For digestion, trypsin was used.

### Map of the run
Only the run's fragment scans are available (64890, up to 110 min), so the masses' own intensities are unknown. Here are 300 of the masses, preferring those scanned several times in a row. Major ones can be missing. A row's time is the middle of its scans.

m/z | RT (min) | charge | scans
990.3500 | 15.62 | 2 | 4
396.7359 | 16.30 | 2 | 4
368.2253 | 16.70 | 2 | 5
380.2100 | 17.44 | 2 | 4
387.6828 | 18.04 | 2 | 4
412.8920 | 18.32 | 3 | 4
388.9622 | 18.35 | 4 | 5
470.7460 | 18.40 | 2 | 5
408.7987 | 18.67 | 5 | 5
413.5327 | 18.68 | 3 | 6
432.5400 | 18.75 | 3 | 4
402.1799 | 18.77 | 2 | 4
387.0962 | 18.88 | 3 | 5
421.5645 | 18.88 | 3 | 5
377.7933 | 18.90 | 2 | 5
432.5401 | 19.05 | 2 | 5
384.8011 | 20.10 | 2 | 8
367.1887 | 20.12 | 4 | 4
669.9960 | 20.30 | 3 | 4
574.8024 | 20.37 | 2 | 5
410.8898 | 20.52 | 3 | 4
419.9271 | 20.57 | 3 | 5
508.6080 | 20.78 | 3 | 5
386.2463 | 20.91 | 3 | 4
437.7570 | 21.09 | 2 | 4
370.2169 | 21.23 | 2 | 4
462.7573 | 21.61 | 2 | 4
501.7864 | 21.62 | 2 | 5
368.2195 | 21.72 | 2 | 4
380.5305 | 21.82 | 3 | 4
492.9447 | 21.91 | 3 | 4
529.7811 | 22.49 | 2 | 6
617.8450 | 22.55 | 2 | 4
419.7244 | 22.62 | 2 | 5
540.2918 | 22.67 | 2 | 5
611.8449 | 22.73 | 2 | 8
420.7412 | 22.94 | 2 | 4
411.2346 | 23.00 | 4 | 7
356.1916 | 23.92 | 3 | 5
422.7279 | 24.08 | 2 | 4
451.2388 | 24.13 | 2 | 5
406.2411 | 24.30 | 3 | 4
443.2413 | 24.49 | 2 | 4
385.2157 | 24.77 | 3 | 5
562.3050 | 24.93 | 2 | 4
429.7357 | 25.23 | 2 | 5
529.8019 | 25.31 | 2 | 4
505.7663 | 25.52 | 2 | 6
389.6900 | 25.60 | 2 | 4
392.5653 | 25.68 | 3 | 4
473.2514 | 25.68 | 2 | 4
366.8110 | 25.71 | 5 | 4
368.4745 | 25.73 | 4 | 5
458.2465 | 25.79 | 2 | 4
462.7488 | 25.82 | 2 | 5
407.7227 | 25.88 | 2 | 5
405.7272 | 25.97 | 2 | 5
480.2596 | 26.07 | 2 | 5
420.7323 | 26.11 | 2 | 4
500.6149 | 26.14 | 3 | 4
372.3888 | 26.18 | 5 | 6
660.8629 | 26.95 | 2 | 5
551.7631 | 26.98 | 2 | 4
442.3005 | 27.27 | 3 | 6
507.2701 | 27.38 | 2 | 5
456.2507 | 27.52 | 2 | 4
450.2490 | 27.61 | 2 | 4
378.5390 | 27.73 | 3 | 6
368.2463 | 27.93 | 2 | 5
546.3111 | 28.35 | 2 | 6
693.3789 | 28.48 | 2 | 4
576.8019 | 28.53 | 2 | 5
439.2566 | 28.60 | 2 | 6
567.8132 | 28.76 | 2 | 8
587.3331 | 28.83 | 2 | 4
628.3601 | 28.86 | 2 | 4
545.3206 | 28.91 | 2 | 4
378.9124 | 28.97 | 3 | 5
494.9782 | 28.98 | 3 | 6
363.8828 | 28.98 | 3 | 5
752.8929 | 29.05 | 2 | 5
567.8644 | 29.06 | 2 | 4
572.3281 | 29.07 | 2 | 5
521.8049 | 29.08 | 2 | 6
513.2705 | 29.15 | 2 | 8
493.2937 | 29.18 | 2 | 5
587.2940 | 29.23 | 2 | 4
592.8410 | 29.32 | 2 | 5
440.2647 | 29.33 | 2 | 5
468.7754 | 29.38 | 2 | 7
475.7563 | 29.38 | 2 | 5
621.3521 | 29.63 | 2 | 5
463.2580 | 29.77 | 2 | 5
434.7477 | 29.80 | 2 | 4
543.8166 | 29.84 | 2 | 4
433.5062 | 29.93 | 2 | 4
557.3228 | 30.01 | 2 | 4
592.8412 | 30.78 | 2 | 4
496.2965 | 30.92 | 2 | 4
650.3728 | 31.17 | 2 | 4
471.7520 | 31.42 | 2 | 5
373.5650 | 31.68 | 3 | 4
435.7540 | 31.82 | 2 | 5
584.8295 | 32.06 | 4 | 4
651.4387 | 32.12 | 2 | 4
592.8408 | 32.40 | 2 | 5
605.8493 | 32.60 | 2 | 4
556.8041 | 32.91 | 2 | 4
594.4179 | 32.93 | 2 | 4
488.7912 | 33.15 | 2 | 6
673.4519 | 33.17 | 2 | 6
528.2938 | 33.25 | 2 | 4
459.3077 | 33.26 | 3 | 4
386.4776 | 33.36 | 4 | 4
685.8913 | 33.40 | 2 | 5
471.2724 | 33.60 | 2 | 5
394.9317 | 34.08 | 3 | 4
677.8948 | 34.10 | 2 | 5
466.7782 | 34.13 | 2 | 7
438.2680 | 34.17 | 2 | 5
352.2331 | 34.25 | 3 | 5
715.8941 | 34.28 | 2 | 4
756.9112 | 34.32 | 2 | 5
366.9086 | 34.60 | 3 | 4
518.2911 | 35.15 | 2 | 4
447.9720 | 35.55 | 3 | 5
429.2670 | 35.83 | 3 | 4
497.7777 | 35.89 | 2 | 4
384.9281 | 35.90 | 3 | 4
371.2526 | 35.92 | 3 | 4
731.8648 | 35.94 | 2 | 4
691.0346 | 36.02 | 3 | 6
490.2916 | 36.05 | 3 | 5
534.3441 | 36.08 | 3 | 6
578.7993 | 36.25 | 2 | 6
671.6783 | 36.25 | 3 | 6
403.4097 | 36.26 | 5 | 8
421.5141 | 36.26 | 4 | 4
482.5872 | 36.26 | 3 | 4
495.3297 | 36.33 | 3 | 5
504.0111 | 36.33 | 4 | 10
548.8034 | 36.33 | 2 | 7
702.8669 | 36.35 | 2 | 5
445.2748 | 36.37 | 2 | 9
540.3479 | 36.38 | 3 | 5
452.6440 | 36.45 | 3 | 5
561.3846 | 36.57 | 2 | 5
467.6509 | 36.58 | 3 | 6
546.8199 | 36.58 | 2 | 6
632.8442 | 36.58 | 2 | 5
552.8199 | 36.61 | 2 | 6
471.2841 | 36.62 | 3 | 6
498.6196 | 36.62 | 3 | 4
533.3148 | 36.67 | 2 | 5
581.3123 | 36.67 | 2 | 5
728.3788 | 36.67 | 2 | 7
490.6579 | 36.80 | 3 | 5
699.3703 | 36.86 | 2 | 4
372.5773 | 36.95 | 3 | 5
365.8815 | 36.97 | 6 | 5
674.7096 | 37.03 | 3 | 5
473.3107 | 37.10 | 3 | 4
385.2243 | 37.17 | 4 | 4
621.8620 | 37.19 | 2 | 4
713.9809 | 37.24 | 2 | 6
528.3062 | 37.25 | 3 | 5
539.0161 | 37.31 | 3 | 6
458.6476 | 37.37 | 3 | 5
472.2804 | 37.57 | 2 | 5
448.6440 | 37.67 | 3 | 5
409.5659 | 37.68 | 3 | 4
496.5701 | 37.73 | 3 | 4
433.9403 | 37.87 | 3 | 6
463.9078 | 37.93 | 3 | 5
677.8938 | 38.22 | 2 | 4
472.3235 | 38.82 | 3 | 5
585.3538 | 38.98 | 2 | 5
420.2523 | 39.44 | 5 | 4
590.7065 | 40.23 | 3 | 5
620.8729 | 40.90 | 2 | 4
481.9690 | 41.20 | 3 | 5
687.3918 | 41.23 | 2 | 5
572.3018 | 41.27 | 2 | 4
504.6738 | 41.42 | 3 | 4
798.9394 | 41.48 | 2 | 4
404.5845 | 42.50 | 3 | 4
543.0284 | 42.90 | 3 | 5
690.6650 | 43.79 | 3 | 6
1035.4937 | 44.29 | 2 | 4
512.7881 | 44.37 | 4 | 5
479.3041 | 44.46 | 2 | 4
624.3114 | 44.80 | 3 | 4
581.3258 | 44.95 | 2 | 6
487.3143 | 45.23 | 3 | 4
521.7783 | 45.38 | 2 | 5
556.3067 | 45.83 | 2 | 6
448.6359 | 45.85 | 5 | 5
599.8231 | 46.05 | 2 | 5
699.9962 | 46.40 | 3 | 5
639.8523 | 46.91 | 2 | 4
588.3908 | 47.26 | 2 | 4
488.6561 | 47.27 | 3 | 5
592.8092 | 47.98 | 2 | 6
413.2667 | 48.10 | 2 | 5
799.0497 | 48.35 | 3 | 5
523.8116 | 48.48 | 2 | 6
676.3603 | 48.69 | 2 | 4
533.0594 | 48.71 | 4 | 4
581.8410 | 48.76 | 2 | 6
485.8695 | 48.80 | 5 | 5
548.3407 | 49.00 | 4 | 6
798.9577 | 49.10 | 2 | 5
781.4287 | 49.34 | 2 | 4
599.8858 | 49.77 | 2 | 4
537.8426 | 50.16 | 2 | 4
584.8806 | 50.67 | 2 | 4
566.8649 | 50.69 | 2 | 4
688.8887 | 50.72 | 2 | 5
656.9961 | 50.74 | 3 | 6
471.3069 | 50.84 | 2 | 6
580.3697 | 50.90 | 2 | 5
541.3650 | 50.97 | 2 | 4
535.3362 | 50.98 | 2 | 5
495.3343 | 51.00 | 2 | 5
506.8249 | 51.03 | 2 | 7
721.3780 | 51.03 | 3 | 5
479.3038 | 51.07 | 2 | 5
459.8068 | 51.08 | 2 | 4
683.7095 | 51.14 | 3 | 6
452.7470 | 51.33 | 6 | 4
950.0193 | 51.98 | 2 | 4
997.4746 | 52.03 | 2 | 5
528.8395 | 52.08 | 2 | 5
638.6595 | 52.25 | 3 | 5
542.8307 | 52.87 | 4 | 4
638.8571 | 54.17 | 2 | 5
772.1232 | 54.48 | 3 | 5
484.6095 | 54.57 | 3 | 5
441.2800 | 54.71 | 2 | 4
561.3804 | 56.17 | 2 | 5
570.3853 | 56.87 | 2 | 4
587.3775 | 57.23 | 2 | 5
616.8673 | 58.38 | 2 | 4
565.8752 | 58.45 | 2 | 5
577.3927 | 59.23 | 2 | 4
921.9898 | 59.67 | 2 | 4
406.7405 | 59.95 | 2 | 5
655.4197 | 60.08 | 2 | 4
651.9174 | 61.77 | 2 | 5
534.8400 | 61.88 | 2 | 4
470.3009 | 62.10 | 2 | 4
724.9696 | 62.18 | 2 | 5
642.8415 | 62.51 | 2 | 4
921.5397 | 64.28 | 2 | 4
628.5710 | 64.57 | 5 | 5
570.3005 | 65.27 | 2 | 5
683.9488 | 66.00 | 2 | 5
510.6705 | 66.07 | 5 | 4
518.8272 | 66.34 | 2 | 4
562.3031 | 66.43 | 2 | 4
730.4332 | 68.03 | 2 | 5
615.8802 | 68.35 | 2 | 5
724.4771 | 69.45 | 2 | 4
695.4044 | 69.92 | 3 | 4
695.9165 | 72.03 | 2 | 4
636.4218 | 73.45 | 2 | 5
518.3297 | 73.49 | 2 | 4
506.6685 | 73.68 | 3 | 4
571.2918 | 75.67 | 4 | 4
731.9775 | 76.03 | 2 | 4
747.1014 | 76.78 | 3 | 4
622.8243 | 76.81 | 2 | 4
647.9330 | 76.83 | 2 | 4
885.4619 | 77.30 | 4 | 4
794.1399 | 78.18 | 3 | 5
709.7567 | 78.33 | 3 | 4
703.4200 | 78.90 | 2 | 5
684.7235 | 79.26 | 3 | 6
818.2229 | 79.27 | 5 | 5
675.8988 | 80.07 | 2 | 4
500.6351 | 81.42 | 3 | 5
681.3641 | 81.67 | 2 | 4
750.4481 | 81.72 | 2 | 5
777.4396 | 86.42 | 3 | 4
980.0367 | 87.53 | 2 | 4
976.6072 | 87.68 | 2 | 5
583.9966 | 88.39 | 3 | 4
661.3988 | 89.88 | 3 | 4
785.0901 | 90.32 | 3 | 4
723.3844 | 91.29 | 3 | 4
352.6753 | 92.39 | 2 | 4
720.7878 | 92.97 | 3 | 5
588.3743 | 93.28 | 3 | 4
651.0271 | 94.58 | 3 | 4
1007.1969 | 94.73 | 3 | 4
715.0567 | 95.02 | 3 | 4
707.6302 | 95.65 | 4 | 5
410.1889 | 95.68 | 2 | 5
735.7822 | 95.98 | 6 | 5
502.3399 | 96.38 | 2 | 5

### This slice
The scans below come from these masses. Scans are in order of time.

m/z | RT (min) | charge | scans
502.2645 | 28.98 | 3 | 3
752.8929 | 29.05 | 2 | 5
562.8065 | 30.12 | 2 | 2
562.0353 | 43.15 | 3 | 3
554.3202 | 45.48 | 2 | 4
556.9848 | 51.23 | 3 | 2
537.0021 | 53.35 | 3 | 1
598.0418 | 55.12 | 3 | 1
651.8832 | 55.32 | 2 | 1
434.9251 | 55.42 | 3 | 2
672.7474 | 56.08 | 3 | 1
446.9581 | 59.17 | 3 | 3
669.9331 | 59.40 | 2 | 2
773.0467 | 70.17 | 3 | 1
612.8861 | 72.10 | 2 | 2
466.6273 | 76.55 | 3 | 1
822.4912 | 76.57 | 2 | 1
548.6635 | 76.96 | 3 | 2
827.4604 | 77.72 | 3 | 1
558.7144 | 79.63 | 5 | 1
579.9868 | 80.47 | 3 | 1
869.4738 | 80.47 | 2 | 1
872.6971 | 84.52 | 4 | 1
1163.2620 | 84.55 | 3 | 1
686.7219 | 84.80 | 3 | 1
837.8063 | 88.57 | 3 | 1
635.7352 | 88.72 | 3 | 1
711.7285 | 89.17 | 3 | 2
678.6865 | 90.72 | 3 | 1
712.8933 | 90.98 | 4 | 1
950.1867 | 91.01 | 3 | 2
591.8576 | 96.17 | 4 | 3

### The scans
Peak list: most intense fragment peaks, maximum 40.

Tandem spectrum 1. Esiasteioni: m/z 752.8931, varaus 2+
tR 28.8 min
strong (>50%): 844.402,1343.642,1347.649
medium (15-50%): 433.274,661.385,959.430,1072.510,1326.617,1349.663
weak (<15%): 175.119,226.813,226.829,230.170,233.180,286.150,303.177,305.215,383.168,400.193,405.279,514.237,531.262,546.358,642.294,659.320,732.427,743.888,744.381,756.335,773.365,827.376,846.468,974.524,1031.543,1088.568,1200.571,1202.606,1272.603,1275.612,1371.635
ID: [+304.2071]-QIDANQGGNQR (confident)
Fragment assignments: [(175.12, "y1"), (303.18, "y2"), (531.26, "y5"), (659.32, "y6"), (773.37, "y7"), (844.40, "y8"), (959.43, "y9"), (1072.51, "y10"), (433.27, "b1"), (546.36, "b2"), (661.39, "b3"), (732.43, "b4"), (846.47, "b5"), (974.52, "b6"), (1031.54, "b7"), (1088.57, "b8"), (1202.61, "b9"), (286.15, "y2-17"), (400.19, "y3-17"), (514.24, "y5-17"), (642.29, "y6-17"), (756.34, "y7-17"), (827.38, "y8-17"), (405.28, "a1"), (743.89, "precursor-18^2+"), (744.38, "precursor-17^2+"), (305.22, "cleaved tag")]

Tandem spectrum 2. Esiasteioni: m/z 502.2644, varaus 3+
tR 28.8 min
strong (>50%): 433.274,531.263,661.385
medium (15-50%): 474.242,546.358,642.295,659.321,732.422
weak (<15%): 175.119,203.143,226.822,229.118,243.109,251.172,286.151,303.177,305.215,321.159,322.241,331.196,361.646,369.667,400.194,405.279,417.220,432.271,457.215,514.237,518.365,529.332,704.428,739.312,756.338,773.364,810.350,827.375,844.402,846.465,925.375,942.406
The same neutral mass as scan 1, in a different charge state and at about the same time. The peaks in common include that scan's b4, b5, y1, y2, y5, y6, y7 and y8.
ID: [+304.2071]-QIDANQGGNQR (confident)
Fragment assignments: [(175.12, "y1"), (303.18, "y2"), (417.22, "y3"), (474.24, "y4"), (531.26, "y5"), (659.32, "y6"), (773.36, "y7"), (844.40, "y8"), (433.27, "b1"), (546.36, "b2"), (661.39, "b3"), (732.42, "b4"), (846.47, "b5"), (286.15, "y2-17"), (400.19, "y3-17"), (457.22, "y4-17"), (514.24, "y5-17"), (642.30, "y6-17"), (756.34, "y7-17"), (827.38, "y8-17"), (942.41, "y9-17"), (529.33, "b2-17"), (405.28, "a1"), (518.37, "a2"), (704.43, "a4"), (229.12, "int ID"), (243.11, "int NQ"), (305.22, "cleaved tag")]

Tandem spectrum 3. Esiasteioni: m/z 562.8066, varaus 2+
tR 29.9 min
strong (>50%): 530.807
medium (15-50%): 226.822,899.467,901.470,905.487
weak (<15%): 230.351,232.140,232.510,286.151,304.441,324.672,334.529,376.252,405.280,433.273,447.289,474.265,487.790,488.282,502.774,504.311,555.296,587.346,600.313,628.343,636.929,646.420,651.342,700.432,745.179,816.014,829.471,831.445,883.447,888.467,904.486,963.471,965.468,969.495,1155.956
ID: [+304.2071]-QAM[+15.9949]IEGR (probable)
Fragment assignments: [(232.14, "y2"), (474.27, "y4"), (433.27, "b1"), (504.31, "b2"), (651.34, "b3"), (628.34, "y6-64"), (587.35, "b3-64"), (700.43, "b4-64"), (829.47, "b5-64"), (405.28, "a1"), (530.81, "precursor-64^2+")]

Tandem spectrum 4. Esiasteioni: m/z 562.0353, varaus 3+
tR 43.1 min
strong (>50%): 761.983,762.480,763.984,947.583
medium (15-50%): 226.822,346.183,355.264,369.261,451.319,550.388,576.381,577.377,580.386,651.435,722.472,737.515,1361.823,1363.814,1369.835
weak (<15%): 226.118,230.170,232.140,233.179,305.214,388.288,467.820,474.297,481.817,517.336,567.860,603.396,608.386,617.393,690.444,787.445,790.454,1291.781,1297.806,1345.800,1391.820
ID: [+304.2071]-K[+304.2071]PQATVK[+304.2071] (confident)
Fragment assignments: [(451.32, "y1"), (550.39, "y2"), (651.44, "y3"), (722.47, "y4"), (947.58, "y6"), (474.30, "y6^2+"), (737.52, "b1"), (369.26, "b1^2+"), (481.82, "b3^2+"), (517.34, "b4^2+"), (567.86, "b5^2+"), (617.39, "b6^2+"), (608.39, "b6-18^2+"), (305.21, "cleaved tag")]

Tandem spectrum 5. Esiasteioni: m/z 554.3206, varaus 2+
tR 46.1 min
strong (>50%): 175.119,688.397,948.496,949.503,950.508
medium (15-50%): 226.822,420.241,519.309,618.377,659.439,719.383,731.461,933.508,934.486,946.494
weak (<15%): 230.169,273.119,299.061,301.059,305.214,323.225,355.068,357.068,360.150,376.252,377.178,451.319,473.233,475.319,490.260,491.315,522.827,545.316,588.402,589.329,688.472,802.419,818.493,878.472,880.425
ID: [+304.2071]-DVVLSDR (probable) / [+304.2071]-DVVISDR (unlikely)
Fragment assignments for the leading candidate: [(175.12, "y1"), (377.18, "y3"), (490.26, "y4"), (589.33, "y5"), (688.40, "y6"), (420.24, "b1"), (519.31, "b2"), (618.38, "b3"), (731.46, "b4"), (818.49, "b5"), (273.12, "y2-17"), (360.15, "y3-17"), (473.23, "y4-17"), (491.32, "a2"), (545.32, "precursor-18^2+"), (305.21, "cleaved tag")]

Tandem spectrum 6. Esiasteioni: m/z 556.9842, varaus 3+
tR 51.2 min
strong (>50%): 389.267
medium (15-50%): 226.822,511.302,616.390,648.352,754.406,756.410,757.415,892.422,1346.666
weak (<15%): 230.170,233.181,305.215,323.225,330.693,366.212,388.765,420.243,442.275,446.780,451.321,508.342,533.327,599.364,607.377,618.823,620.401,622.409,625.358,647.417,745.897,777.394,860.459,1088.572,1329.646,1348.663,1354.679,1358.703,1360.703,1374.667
ID: [+304.2071]-DLDEDIRGK[+304.2071] (confident)
Fragment assignments: [(451.32, "y1"), (508.34, "y2"), (389.27, "y4^2+"), (446.78, "y5^2+"), (511.30, "y6^2+"), (625.36, "y8^2+"), (420.24, "b1"), (533.33, "b2"), (648.35, "b3"), (777.39, "b4"), (892.42, "b5"), (647.42, "y3-17"), (305.22, "cleaved tag")]

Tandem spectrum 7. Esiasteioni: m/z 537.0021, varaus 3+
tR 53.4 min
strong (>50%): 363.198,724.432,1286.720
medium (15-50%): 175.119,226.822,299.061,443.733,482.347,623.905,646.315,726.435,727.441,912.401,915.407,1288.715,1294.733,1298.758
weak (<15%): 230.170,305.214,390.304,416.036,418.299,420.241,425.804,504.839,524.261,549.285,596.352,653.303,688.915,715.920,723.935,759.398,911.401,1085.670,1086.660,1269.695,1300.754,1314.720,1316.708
ID: [+304.2071]-IK[+304.2071]LPADSTR (confident)
Fragment assignments: [(175.12, "y1"), (363.20, "y3"), (646.32, "y6"), (759.40, "y7"), (596.35, "y8^2+"), (418.30, "b1"), (425.80, "b2^2+"), (482.35, "b3^2+"), (623.91, "b6^2+"), (390.30, "a1"), (305.21, "cleaved tag")]

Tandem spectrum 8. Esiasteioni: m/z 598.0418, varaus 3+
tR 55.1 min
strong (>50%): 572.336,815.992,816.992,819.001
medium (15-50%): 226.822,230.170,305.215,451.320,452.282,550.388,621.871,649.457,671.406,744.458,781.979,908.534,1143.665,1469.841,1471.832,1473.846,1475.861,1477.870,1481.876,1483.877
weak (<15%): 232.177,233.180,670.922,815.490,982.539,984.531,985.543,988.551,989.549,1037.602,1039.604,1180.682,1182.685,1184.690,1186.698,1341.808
ID: [+304.2071]-FK[+304.2071]SGDVVK[+304.2071] (confident)
Fragment assignments: [(451.32, "y1"), (550.39, "y2"), (649.46, "y3"), (908.53, "y6"), (670.92, "y7^2+"), (452.28, "b1"), (1143.67, "b5"), (572.34, "b5^2+"), (621.87, "b6^2+"), (1341.81, "b7"), (671.41, "b7^2+"), (305.22, "cleaved tag")]

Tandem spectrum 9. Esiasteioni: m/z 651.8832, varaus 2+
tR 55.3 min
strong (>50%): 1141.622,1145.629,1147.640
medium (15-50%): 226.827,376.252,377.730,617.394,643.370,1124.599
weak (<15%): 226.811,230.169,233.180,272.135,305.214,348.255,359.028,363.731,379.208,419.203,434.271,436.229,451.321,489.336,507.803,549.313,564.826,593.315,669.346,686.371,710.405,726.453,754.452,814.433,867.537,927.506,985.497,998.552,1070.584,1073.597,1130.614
ID: [+304.2071]-AIQHIFNR (confident)
Fragment assignments: [(436.23, "y3"), (549.31, "y4"), (686.37, "y5"), (814.43, "y6"), (927.51, "y7"), (376.25, "b1"), (489.34, "b2"), (617.39, "b3"), (754.45, "b4"), (377.73, "b4^2+"), (867.54, "b5"), (434.27, "b5^2+"), (507.80, "b6^2+"), (564.83, "b7^2+"), (272.14, "y2-17"), (419.20, "y3-17"), (669.35, "y5-17"), (348.26, "a1"), (726.45, "a4"), (643.37, "precursor-17^2+"), (379.21, "int IQH"), (305.21, "cleaved tag")]

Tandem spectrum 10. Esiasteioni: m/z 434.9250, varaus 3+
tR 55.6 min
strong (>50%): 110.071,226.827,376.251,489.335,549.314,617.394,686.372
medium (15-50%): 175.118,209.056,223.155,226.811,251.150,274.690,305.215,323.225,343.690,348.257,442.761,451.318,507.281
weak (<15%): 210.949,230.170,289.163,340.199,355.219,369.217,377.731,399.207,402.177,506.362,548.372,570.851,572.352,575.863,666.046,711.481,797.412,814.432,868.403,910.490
Same neutral mass as scan 9, at another charge and at about the same time. The peaks in common include that scan's b1, b2, b3, b4^2+, y4, y5 and y6.
ID: [+304.2071]-AIQHIFNR (confident)
Fragment assignments: [(175.12, "y1"), (289.16, "y2"), (549.31, "y4"), (686.37, "y5"), (343.69, "y5^2+"), (814.43, "y6"), (376.25, "b1"), (489.34, "b2"), (617.39, "b3"), (377.73, "b4^2+"), (797.41, "y6-17"), (399.21, "y6-17^2+"), (910.49, "y7-17"), (369.22, "b4-17^2+"), (348.26, "a1"), (223.16, "int HI-28"), (251.15, "int HI"), (110.07, "imm. H"), (305.22, "cleaved tag")]

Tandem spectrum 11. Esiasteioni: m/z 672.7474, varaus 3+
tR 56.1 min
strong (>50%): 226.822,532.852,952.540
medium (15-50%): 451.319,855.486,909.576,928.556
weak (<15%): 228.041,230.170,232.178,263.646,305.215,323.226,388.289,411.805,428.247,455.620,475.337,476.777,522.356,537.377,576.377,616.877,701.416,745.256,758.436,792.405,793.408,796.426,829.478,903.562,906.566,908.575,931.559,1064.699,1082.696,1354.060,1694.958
ID: [+304.2071]-K[+304.2071]IVDPPGSYK[+304.2071] (confident)
Fragment assignments: [(451.32, "y1"), (701.42, "y3"), (758.44, "y4"), (855.49, "y5"), (428.25, "y5^2+"), (952.54, "y6"), (476.78, "y6^2+"), (475.34, "b3^2+"), (1064.70, "b4"), (532.85, "b4^2+"), (305.22, "cleaved tag")]

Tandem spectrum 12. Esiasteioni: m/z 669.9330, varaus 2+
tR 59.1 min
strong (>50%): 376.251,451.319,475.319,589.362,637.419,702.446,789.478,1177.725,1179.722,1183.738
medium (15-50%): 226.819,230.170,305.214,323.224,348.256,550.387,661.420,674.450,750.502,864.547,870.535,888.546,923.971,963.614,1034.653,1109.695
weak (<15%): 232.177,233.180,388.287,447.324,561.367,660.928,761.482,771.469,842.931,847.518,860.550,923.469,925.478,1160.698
ID: [+304.2071]-AVNLSVK[+304.2071] (confident)
Fragment assignments: [(451.32, "y1"), (550.39, "y2"), (637.42, "y3"), (750.50, "y4"), (864.55, "y5"), (963.61, "y6"), (376.25, "b1"), (475.32, "b2"), (589.36, "b3"), (702.45, "b4"), (789.48, "b5"), (888.55, "b6"), (847.52, "y5-17"), (771.47, "b5-18"), (870.54, "b6-18"), (348.26, "a1"), (447.32, "a2"), (561.37, "a3"), (674.45, "a4"), (761.48, "a5"), (860.55, "a6"), (660.93, "precursor-18^2+"), (661.42, "precursor-17^2+"), (305.21, "cleaved tag")]

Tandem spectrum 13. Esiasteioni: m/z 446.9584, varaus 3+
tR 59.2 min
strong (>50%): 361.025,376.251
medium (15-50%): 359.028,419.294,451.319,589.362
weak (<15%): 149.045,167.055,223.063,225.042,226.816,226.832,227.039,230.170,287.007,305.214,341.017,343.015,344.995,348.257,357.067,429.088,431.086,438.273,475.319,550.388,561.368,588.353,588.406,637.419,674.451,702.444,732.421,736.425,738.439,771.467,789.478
Same neutral mass as scan 12, in a different charge state and at about the same time. The peaks in common include scan 12's b1, b2, b3, b4, b5, y1, y2 and y3.
ID: [+304.2071]-AVNLSVK[+304.2071] (confident)
Fragment assignments: [(451.32, "y1"), (550.39, "y2"), (637.42, "y3"), (376.25, "b1"), (475.32, "b2"), (589.36, "b3"), (702.44, "b4"), (789.48, "b5"), (771.47, "b5-18"), (348.26, "a1"), (561.37, "a3"), (674.45, "a4"), (305.21, "cleaved tag")]

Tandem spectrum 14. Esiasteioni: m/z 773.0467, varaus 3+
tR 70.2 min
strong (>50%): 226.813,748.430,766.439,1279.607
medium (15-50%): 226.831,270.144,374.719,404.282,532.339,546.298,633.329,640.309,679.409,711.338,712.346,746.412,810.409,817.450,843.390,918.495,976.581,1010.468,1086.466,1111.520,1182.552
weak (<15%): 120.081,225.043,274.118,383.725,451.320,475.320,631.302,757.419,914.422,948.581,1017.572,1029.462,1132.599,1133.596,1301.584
ID: [+304.2071]-DYEMADGVDVTALSGQSVR (confident)
Fragment assignments: [(546.30, "y5"), (633.33, "y6"), (746.41, "y7"), (817.45, "y8"), (918.50, "y9"), (1017.57, "y10"), (1132.60, "y11"), (712.35, "b3"), (843.39, "b4"), (914.42, "b5"), (1029.46, "b6"), (1086.47, "b7"), (1133.60, "y11 M+1")]

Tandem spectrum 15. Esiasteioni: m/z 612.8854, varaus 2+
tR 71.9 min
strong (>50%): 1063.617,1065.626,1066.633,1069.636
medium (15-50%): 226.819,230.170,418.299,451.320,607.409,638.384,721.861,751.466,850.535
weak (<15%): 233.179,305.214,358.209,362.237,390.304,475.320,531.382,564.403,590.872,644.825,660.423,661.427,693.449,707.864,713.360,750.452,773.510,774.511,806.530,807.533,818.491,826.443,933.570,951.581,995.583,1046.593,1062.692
ID: [+304.2071]-GLYLVTVR (confident)
Fragment assignments: [(750.45, "y6"), (362.24, "b1"), (475.32, "b2"), (638.38, "b3"), (751.47, "b4"), (850.54, "b5"), (951.58, "b6"), (358.21, "y3-17"), (933.57, "b6-18"), (305.21, "cleaved tag")]

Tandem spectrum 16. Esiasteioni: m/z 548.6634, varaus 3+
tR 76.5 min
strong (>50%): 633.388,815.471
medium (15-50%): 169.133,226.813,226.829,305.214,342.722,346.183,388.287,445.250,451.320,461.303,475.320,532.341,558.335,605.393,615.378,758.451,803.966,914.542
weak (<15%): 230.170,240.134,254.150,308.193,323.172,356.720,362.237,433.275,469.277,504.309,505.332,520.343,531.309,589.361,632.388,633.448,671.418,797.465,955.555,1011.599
ID: [+304.2071]-GLGTPVGSLLVGNR (confident)
Fragment assignments: [(346.18, "y3"), (445.25, "y4"), (558.34, "y5"), (671.42, "y6"), (758.45, "y7"), (815.47, "y8"), (914.54, "y9"), (1011.60, "y10"), (362.24, "b1"), (475.32, "b2"), (532.34, "b3"), (633.39, "b4"), (797.47, "y8-18"), (615.38, "b4-18"), (955.56, "b8-18"), (605.39, "a4"), (254.15, "int PVG"), (305.21, "cleaved tag")]

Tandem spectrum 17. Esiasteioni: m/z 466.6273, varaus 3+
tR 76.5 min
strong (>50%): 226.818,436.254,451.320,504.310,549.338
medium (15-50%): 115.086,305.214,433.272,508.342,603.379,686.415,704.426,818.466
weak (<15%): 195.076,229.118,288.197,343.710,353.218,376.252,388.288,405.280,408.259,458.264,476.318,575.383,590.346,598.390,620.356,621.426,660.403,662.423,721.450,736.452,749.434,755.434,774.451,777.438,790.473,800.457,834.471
ID: [+304.2071]-MIIDGLK[+304.2071] (confident)
Fragment assignments: [(451.32, "y1"), (621.43, "y3"), (736.45, "y4"), (436.25, "b1"), (549.34, "b2"), (662.42, "b3"), (834.47, "b5"), (408.26, "a1"), (305.21, "cleaved tag")]

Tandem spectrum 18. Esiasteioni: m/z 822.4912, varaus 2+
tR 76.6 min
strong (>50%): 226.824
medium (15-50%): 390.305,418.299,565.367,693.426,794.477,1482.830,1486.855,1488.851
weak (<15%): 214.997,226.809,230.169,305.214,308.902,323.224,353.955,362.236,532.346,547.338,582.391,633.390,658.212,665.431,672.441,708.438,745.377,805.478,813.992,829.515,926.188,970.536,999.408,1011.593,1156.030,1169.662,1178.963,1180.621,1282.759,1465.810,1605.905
The same neutral mass as scan 16, at another charge and at about the same time. Recurring here: that scan's b1, b3, b4 and y10.
ID: [+304.2071]-GLGTPVGSLLVGNR (probable)
Fragment assignments: [(1011.59, "y10"), (1169.66, "y12"), (1282.76, "y13"), (362.24, "b1"), (532.35, "b3"), (633.39, "b4"), (829.52, "b6"), (813.99, "precursor-17^2+"), (305.21, "cleaved tag")]

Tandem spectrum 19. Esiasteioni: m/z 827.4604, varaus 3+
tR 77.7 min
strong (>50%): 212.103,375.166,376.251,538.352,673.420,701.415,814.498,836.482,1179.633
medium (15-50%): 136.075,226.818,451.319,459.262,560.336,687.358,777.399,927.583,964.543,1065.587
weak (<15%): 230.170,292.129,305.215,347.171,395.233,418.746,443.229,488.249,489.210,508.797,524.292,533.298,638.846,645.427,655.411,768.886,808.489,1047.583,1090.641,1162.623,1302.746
ID: [+304.2071]-APSLYQTNPNYILYSK[+304.2071] (probable) / [+304.2071]-APSLYQTNPNYLLYSK[+304.2071] (unlikely)
Fragment assignments for the leading candidate: [(451.32, "y1"), (538.35, "y2"), (701.42, "y3"), (814.50, "y4"), (927.58, "y5"), (1090.64, "y6"), (376.25, "b1"), (560.34, "b3"), (673.42, "b4"), (836.48, "b5"), (964.54, "b6"), (1065.59, "b7"), (1179.63, "b8"), (655.41, "b4-18"), (1047.58, "b7-18"), (645.43, "a4"), (808.49, "a5"), (212.10, "int NP"), (292.13, "int YQ"), (375.17, "int PNY"), (488.25, "int PNYI"), (489.21, "int NPNY"), (136.08, "imm. Y"), (305.22, "cleaved tag")]

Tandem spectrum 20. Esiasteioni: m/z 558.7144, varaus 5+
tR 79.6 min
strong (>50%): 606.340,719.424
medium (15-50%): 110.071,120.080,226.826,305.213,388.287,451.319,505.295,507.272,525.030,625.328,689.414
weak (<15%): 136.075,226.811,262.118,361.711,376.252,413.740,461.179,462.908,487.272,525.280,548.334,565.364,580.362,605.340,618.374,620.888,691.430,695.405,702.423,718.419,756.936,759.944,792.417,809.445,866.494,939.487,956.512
ID: [+304.2071]-AQ[+0.9840]IAHFFEHYK[+304.2071]DLEK[+304.2071] (confident)
Fragment assignments: [(451.32, "y1"), (580.36, "y2"), (620.89, "y5^2+"), (702.42, "y6^2+"), (606.34, "y9^3+"), (376.25, "b1"), (505.30, "b2"), (618.37, "b3"), (689.41, "b4"), (413.74, "b5^2+"), (487.27, "b6^2+"), (625.33, "b8^2+"), (462.91, "b9^3+"), (809.45, "b5-17"), (956.51, "b6-17"), (548.33, "int K[+304.2071]D"), (110.07, "imm. H"), (120.08, "imm. F"), (136.08, "imm. Y"), (305.21, "cleaved tag")]

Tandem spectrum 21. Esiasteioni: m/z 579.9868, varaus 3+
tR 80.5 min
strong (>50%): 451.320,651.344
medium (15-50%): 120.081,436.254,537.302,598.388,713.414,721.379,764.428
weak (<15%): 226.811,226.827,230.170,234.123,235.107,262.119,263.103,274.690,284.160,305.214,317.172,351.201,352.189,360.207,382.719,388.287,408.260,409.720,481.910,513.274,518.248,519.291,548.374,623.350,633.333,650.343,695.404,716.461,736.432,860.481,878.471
ID: [+304.2071]-MTNINFDFK[+304.2071] (confident)
Fragment assignments: [(451.32, "y1"), (598.39, "y2"), (713.41, "y3"), (860.48, "y4"), (436.25, "b1"), (537.30, "b2"), (651.34, "b3"), (764.43, "b4"), (878.47, "b5"), (695.40, "y3-18"), (519.29, "b2-18"), (633.33, "b3-18"), (408.26, "a1"), (623.35, "a3"), (736.43, "a4"), (234.12, "int NF-28"), (235.11, "int FD-28"), (262.12, "int NF"), (263.10, "int FD"), (120.08, "imm. F"), (305.21, "cleaved tag")]

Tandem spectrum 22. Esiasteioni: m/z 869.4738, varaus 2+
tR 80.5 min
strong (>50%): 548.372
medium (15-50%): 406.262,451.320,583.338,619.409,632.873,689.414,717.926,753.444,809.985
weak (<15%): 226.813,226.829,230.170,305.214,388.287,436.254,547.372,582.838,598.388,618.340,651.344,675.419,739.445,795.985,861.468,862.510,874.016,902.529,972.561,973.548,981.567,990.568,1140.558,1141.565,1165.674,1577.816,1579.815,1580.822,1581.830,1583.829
The same neutral mass as scan 21, at another charge and at about the same time. Shared peaks include that scan's b1, b3, y1 and y2.
ID: [+304.2071]-MTNINFDFK[+304.2071] (probable)
Fragment assignments: [(451.32, "y1"), (598.39, "y2"), (436.25, "b1"), (651.34, "b3"), (1140.56, "b7"), (305.21, "cleaved tag"), (1141.57, "b7 M+1")]
Further peaks fit a co-eluting peptide: [+304.2071]-TPDK[+304.2071]DVIGAIQGWAPK[+304.2071]/3 at m/z 870.18, with y2 548.37, b3 618.34, y3 619.41, y5 862.51, y6 990.57, b5 1165.67

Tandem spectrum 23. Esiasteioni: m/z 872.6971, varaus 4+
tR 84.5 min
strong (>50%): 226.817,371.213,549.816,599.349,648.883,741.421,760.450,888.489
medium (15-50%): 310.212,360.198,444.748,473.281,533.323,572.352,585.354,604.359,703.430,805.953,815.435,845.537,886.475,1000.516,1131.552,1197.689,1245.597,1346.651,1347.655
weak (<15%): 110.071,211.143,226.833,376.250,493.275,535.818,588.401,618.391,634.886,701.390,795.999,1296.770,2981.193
ID: [+304.2071]-LDAHFPLVVWQTGSGTQTNMNANEVIANR (confident)
Fragment assignments: [(360.20, "y3"), (473.28, "y4"), (572.35, "y5"), (701.39, "y6"), (815.44, "y7"), (886.48, "y8"), (1000.52, "y9"), (1131.55, "y10"), (1245.60, "y11"), (1346.65, "y12"), (533.32, "b2"), (604.36, "b3"), (741.42, "b4"), (371.21, "b4^2+"), (888.49, "b5"), (444.75, "b5^2+"), (493.28, "b6^2+"), (549.82, "b7^2+"), (1197.69, "b8"), (599.35, "b8^2+"), (1296.77, "b9"), (648.88, "b9^2+"), (805.95, "b11^2+"), (211.14, "int PL"), (310.21, "int PLV"), (110.07, "imm. H"), (1347.66, "y12 M+1")]

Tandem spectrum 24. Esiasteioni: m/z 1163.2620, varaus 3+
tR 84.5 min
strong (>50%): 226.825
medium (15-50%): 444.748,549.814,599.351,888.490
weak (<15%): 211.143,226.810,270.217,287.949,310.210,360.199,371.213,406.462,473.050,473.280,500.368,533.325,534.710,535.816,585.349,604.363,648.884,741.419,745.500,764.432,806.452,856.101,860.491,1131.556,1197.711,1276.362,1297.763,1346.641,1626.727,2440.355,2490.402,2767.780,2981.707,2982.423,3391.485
Same neutral mass as scan 23, at another charge and at about the same time. The peaks in common include that scan's b5^2+, b7^2+, b8^2+, b9^2+, y3, y4, y10 and y12.
ID: [+304.2071]-LDAHFPLVVWQTGSGTQTNMNANEVIANR (probable)
Fragment assignments: [(360.20, "y3"), (473.28, "y4"), (1131.56, "y10"), (1346.64, "y12"), (533.33, "b2"), (604.36, "b3"), (741.42, "b4"), (371.21, "b4^2+"), (888.49, "b5"), (444.75, "b5^2+"), (549.81, "b7^2+"), (599.35, "b8^2+"), (648.88, "b9^2+"), (860.49, "a5"), (310.21, "int PLV")]

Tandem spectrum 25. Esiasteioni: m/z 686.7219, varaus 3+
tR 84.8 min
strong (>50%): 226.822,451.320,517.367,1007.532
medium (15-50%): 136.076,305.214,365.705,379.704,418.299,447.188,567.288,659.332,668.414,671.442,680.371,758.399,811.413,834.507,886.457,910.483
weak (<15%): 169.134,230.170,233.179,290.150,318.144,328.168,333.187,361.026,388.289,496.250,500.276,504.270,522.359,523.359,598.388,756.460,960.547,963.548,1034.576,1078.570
ID: [+304.2071]-EGD[-18.0106]AVQLVGFGTFK[+304.2071] (possible) / [+304.2071]-E[-18.0106]GDAVQLVGFGTFK[+304.2071] (unlikely)
Fragment assignments for the leading candidate: [(451.32, "y1"), (598.39, "y2"), (756.46, "y4"), (960.55, "y6"), (659.33, "b4"), (758.40, "b5"), (886.46, "b6"), (305.21, "cleaved tag")]

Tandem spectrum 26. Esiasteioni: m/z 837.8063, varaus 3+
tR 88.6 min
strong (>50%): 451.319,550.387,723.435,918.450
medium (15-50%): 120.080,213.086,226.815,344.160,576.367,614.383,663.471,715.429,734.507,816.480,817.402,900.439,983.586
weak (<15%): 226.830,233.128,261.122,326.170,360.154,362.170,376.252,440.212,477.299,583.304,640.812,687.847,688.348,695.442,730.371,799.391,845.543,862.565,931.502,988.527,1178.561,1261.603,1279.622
ID: [+304.2071]-YDFSTPYTISGIQALVK[+304.2071] (confident)
Fragment assignments: [(451.32, "y1"), (550.39, "y2"), (663.47, "y3"), (734.51, "y4"), (862.57, "y5"), (583.30, "b2"), (730.37, "b3"), (817.40, "b4"), (918.45, "b5"), (1178.56, "b7"), (1279.62, "b8"), (845.54, "y5-17"), (799.39, "b4-18"), (900.44, "b5-18"), (1261.60, "b8-18"), (233.13, "int PY-28"), (261.12, "int PY"), (344.16, "int TPY-18"), (362.17, "int TPY"), (120.08, "imm. F")]

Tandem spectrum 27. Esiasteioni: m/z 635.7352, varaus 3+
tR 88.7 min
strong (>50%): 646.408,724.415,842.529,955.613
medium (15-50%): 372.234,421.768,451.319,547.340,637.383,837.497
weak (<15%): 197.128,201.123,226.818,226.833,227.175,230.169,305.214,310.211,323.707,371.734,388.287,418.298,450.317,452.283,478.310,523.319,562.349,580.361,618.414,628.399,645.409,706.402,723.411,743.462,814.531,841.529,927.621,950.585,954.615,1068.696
ID: [+304.2071]-IEVPVLIISGEK[+304.2071] (confident)
Fragment assignments: [(451.32, "y1"), (580.36, "y2"), (637.38, "y3"), (724.42, "y4"), (837.50, "y5"), (950.59, "y6"), (418.30, "b1"), (547.34, "b2"), (646.41, "b3"), (743.46, "b4"), (842.53, "b5"), (955.61, "b6"), (1068.70, "b7"), (562.35, "y2-18"), (706.40, "y4-18"), (628.40, "b3-18"), (618.41, "a3"), (814.53, "a5"), (927.62, "a6"), (197.13, "int VP"), (201.12, "int IS"), (227.18, "int LI"), (310.21, "int PVL"), (305.21, "cleaved tag")]

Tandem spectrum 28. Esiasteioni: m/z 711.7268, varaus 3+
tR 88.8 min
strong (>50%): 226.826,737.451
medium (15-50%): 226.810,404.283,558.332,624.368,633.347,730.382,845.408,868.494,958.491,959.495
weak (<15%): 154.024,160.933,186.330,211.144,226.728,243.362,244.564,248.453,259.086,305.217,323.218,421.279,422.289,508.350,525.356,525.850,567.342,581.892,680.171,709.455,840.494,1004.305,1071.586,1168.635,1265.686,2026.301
ID: [+304.2071]-VYGLMPPILN[+0.9840]GDLGVNR (confident)
Fragment assignments: [(558.33, "y5"), (730.38, "y7"), (845.41, "y8"), (958.49, "y9"), (1071.59, "y10"), (1168.64, "y11"), (1265.69, "y12"), (633.35, "y12^2+"), (404.28, "b1"), (567.34, "b2"), (624.37, "b3"), (737.45, "b4"), (868.49, "b5"), (709.46, "a4"), (840.49, "a5"), (211.14, "int PI"), (421.28, "int PPIL"), (305.22, "cleaved tag"), (959.50, "y9 M+1")]

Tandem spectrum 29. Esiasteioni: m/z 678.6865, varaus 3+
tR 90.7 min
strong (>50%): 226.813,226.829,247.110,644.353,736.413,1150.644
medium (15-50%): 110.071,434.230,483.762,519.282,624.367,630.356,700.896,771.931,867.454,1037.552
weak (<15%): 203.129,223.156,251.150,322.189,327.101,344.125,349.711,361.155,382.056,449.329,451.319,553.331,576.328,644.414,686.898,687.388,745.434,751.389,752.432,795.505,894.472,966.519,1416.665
ID: [+304.2071]-TFAQDVALHIAAMNPM (confident)
Fragment assignments: [(247.11, "y2"), (361.16, "y3"), (553.33, "b2"), (624.37, "b3"), (752.43, "b4"), (867.45, "b5"), (966.52, "b6"), (1037.55, "b7"), (1150.64, "b8"), (644.35, "b9^2+"), (700.90, "b10^2+"), (736.41, "b11^2+"), (771.93, "b12^2+"), (894.47, "b14^2+"), (344.13, "y3-17"), (223.16, "int LH-28"), (251.15, "int LH"), (322.19, "int ALH"), (110.07, "imm. H")]

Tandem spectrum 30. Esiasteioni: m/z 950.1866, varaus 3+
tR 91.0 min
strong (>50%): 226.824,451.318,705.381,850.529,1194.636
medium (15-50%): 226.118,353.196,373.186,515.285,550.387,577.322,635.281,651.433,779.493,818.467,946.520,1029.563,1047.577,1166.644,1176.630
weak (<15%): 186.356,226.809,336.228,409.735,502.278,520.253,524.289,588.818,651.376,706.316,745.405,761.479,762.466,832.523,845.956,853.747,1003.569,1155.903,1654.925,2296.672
ID: [+304.2071]-GSQQLQTFPQFFDAVAQTVK[+304.2071] (confident)
Fragment assignments: [(451.32, "y1"), (550.39, "y2"), (651.43, "y3"), (779.49, "y4"), (850.53, "y5"), (1654.93, "y12"), (577.32, "b3"), (705.38, "b4"), (818.47, "b5"), (946.52, "b6"), (1047.58, "b7"), (1194.64, "b8"), (761.48, "y4-18"), (762.47, "y4-17"), (832.52, "y5-18"), (1029.56, "b7-18"), (1176.63, "b8-18"), (1166.64, "a8"), (226.12, "int PQ"), (373.19, "int FPQ"), (520.25, "int FPQF"), (635.28, "int PQFFD"), (706.32, "int PQFFDA")]

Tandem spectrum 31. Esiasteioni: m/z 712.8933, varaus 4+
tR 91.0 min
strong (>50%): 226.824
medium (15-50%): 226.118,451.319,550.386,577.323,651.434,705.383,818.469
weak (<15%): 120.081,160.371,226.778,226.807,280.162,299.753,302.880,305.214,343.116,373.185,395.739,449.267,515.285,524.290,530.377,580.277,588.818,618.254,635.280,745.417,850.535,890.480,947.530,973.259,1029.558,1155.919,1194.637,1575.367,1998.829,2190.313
The same neutral mass as scan 30, at another charge and at about the same time. Shared peaks include scan 30's b3, b4, b5, b8, y1, y2, y3 and y5.
ID: [+304.2071]-GSQQLQTFPQFFDAVAQTVK[+304.2071] (probable)
Fragment assignments: [(451.32, "y1"), (550.39, "y2"), (651.43, "y3"), (850.54, "y5"), (449.27, "b2"), (577.32, "b3"), (705.38, "b4"), (818.47, "b5"), (1194.64, "b8"), (1029.56, "b7-18"), (226.12, "int PQ"), (373.19, "int FPQ"), (635.28, "int PQFFD"), (120.08, "imm. F"), (305.21, "cleaved tag")]

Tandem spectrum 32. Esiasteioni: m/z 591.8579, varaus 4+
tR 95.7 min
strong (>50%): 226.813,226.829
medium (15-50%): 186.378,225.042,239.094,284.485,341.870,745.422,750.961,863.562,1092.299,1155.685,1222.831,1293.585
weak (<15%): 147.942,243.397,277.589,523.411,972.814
ID: not identified

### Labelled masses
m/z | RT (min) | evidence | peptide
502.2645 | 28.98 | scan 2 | [+304.2071]-QIDANQGGNQR
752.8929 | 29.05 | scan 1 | [+304.2071]-QIDANQGGNQR
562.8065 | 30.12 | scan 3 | [+304.2071]-QAM[+15.9949]IEGR
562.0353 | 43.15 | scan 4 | [+304.2071]-K[+304.2071]PQATVK[+304.2071]
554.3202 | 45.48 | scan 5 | [+304.2071]-DVVLSDR
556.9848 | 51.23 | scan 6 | [+304.2071]-DLDEDIRGK[+304.2071]
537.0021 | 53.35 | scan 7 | [+304.2071]-IK[+304.2071]LPADSTR
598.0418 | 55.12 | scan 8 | [+304.2071]-FK[+304.2071]SGDVVK[+304.2071]
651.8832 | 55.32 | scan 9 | [+304.2071]-AIQHIFNR
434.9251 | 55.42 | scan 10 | [+304.2071]-AIQHIFNR
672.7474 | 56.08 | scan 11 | [+304.2071]-K[+304.2071]IVDPPGSYK[+304.2071]
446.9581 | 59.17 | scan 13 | [+304.2071]-AVNLSVK[+304.2071]
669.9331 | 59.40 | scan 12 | [+304.2071]-AVNLSVK[+304.2071]
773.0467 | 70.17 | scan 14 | [+304.2071]-DYEMADGVDVTALSGQSVR
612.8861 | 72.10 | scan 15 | [+304.2071]-GLYLVTVR
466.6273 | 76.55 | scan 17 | [+304.2071]-MIIDGLK[+304.2071]
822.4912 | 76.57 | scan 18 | [+304.2071]-GLGTPVGSLLVGNR
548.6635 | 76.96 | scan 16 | [+304.2071]-GLGTPVGSLLVGNR
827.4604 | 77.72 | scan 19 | [+304.2071]-APSLYQTNPNYILYSK[+304.2071]
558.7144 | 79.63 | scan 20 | [+304.2071]-AQ[+0.9840]IAHFFEHYK[+304.2071]DLEK[+304.2071]
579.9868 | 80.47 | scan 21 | [+304.2071]-MTNINFDFK[+304.2071]
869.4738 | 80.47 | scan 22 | [+304.2071]-MTNINFDFK[+304.2071]
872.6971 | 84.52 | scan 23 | [+304.2071]-LDAHFPLVVWQTGSGTQTNMNANEVIANR
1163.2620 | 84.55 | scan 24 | [+304.2071]-LDAHFPLVVWQTGSGTQTNMNANEVIANR
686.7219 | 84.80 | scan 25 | [+304.2071]-EGD[-18.0106]AVQLVGFGTFK[+304.2071] (site uncertain)
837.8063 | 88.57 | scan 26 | [+304.2071]-YDFSTPYTISGIQALVK[+304.2071]
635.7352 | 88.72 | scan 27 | [+304.2071]-IEVPVLIISGEK[+304.2071]
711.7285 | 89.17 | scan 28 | [+304.2071]-VYGLMPPILN[+0.9840]GDLGVNR
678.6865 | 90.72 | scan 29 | [+304.2071]-TFAQDVALHIAAMNPM
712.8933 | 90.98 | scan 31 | [+304.2071]-GSQQLQTFPQFFDAVAQTVK[+304.2071]
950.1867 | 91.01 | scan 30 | [+304.2071]-GSQQLQTFPQFFDAVAQTVK[+304.2071]
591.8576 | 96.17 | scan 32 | unassigned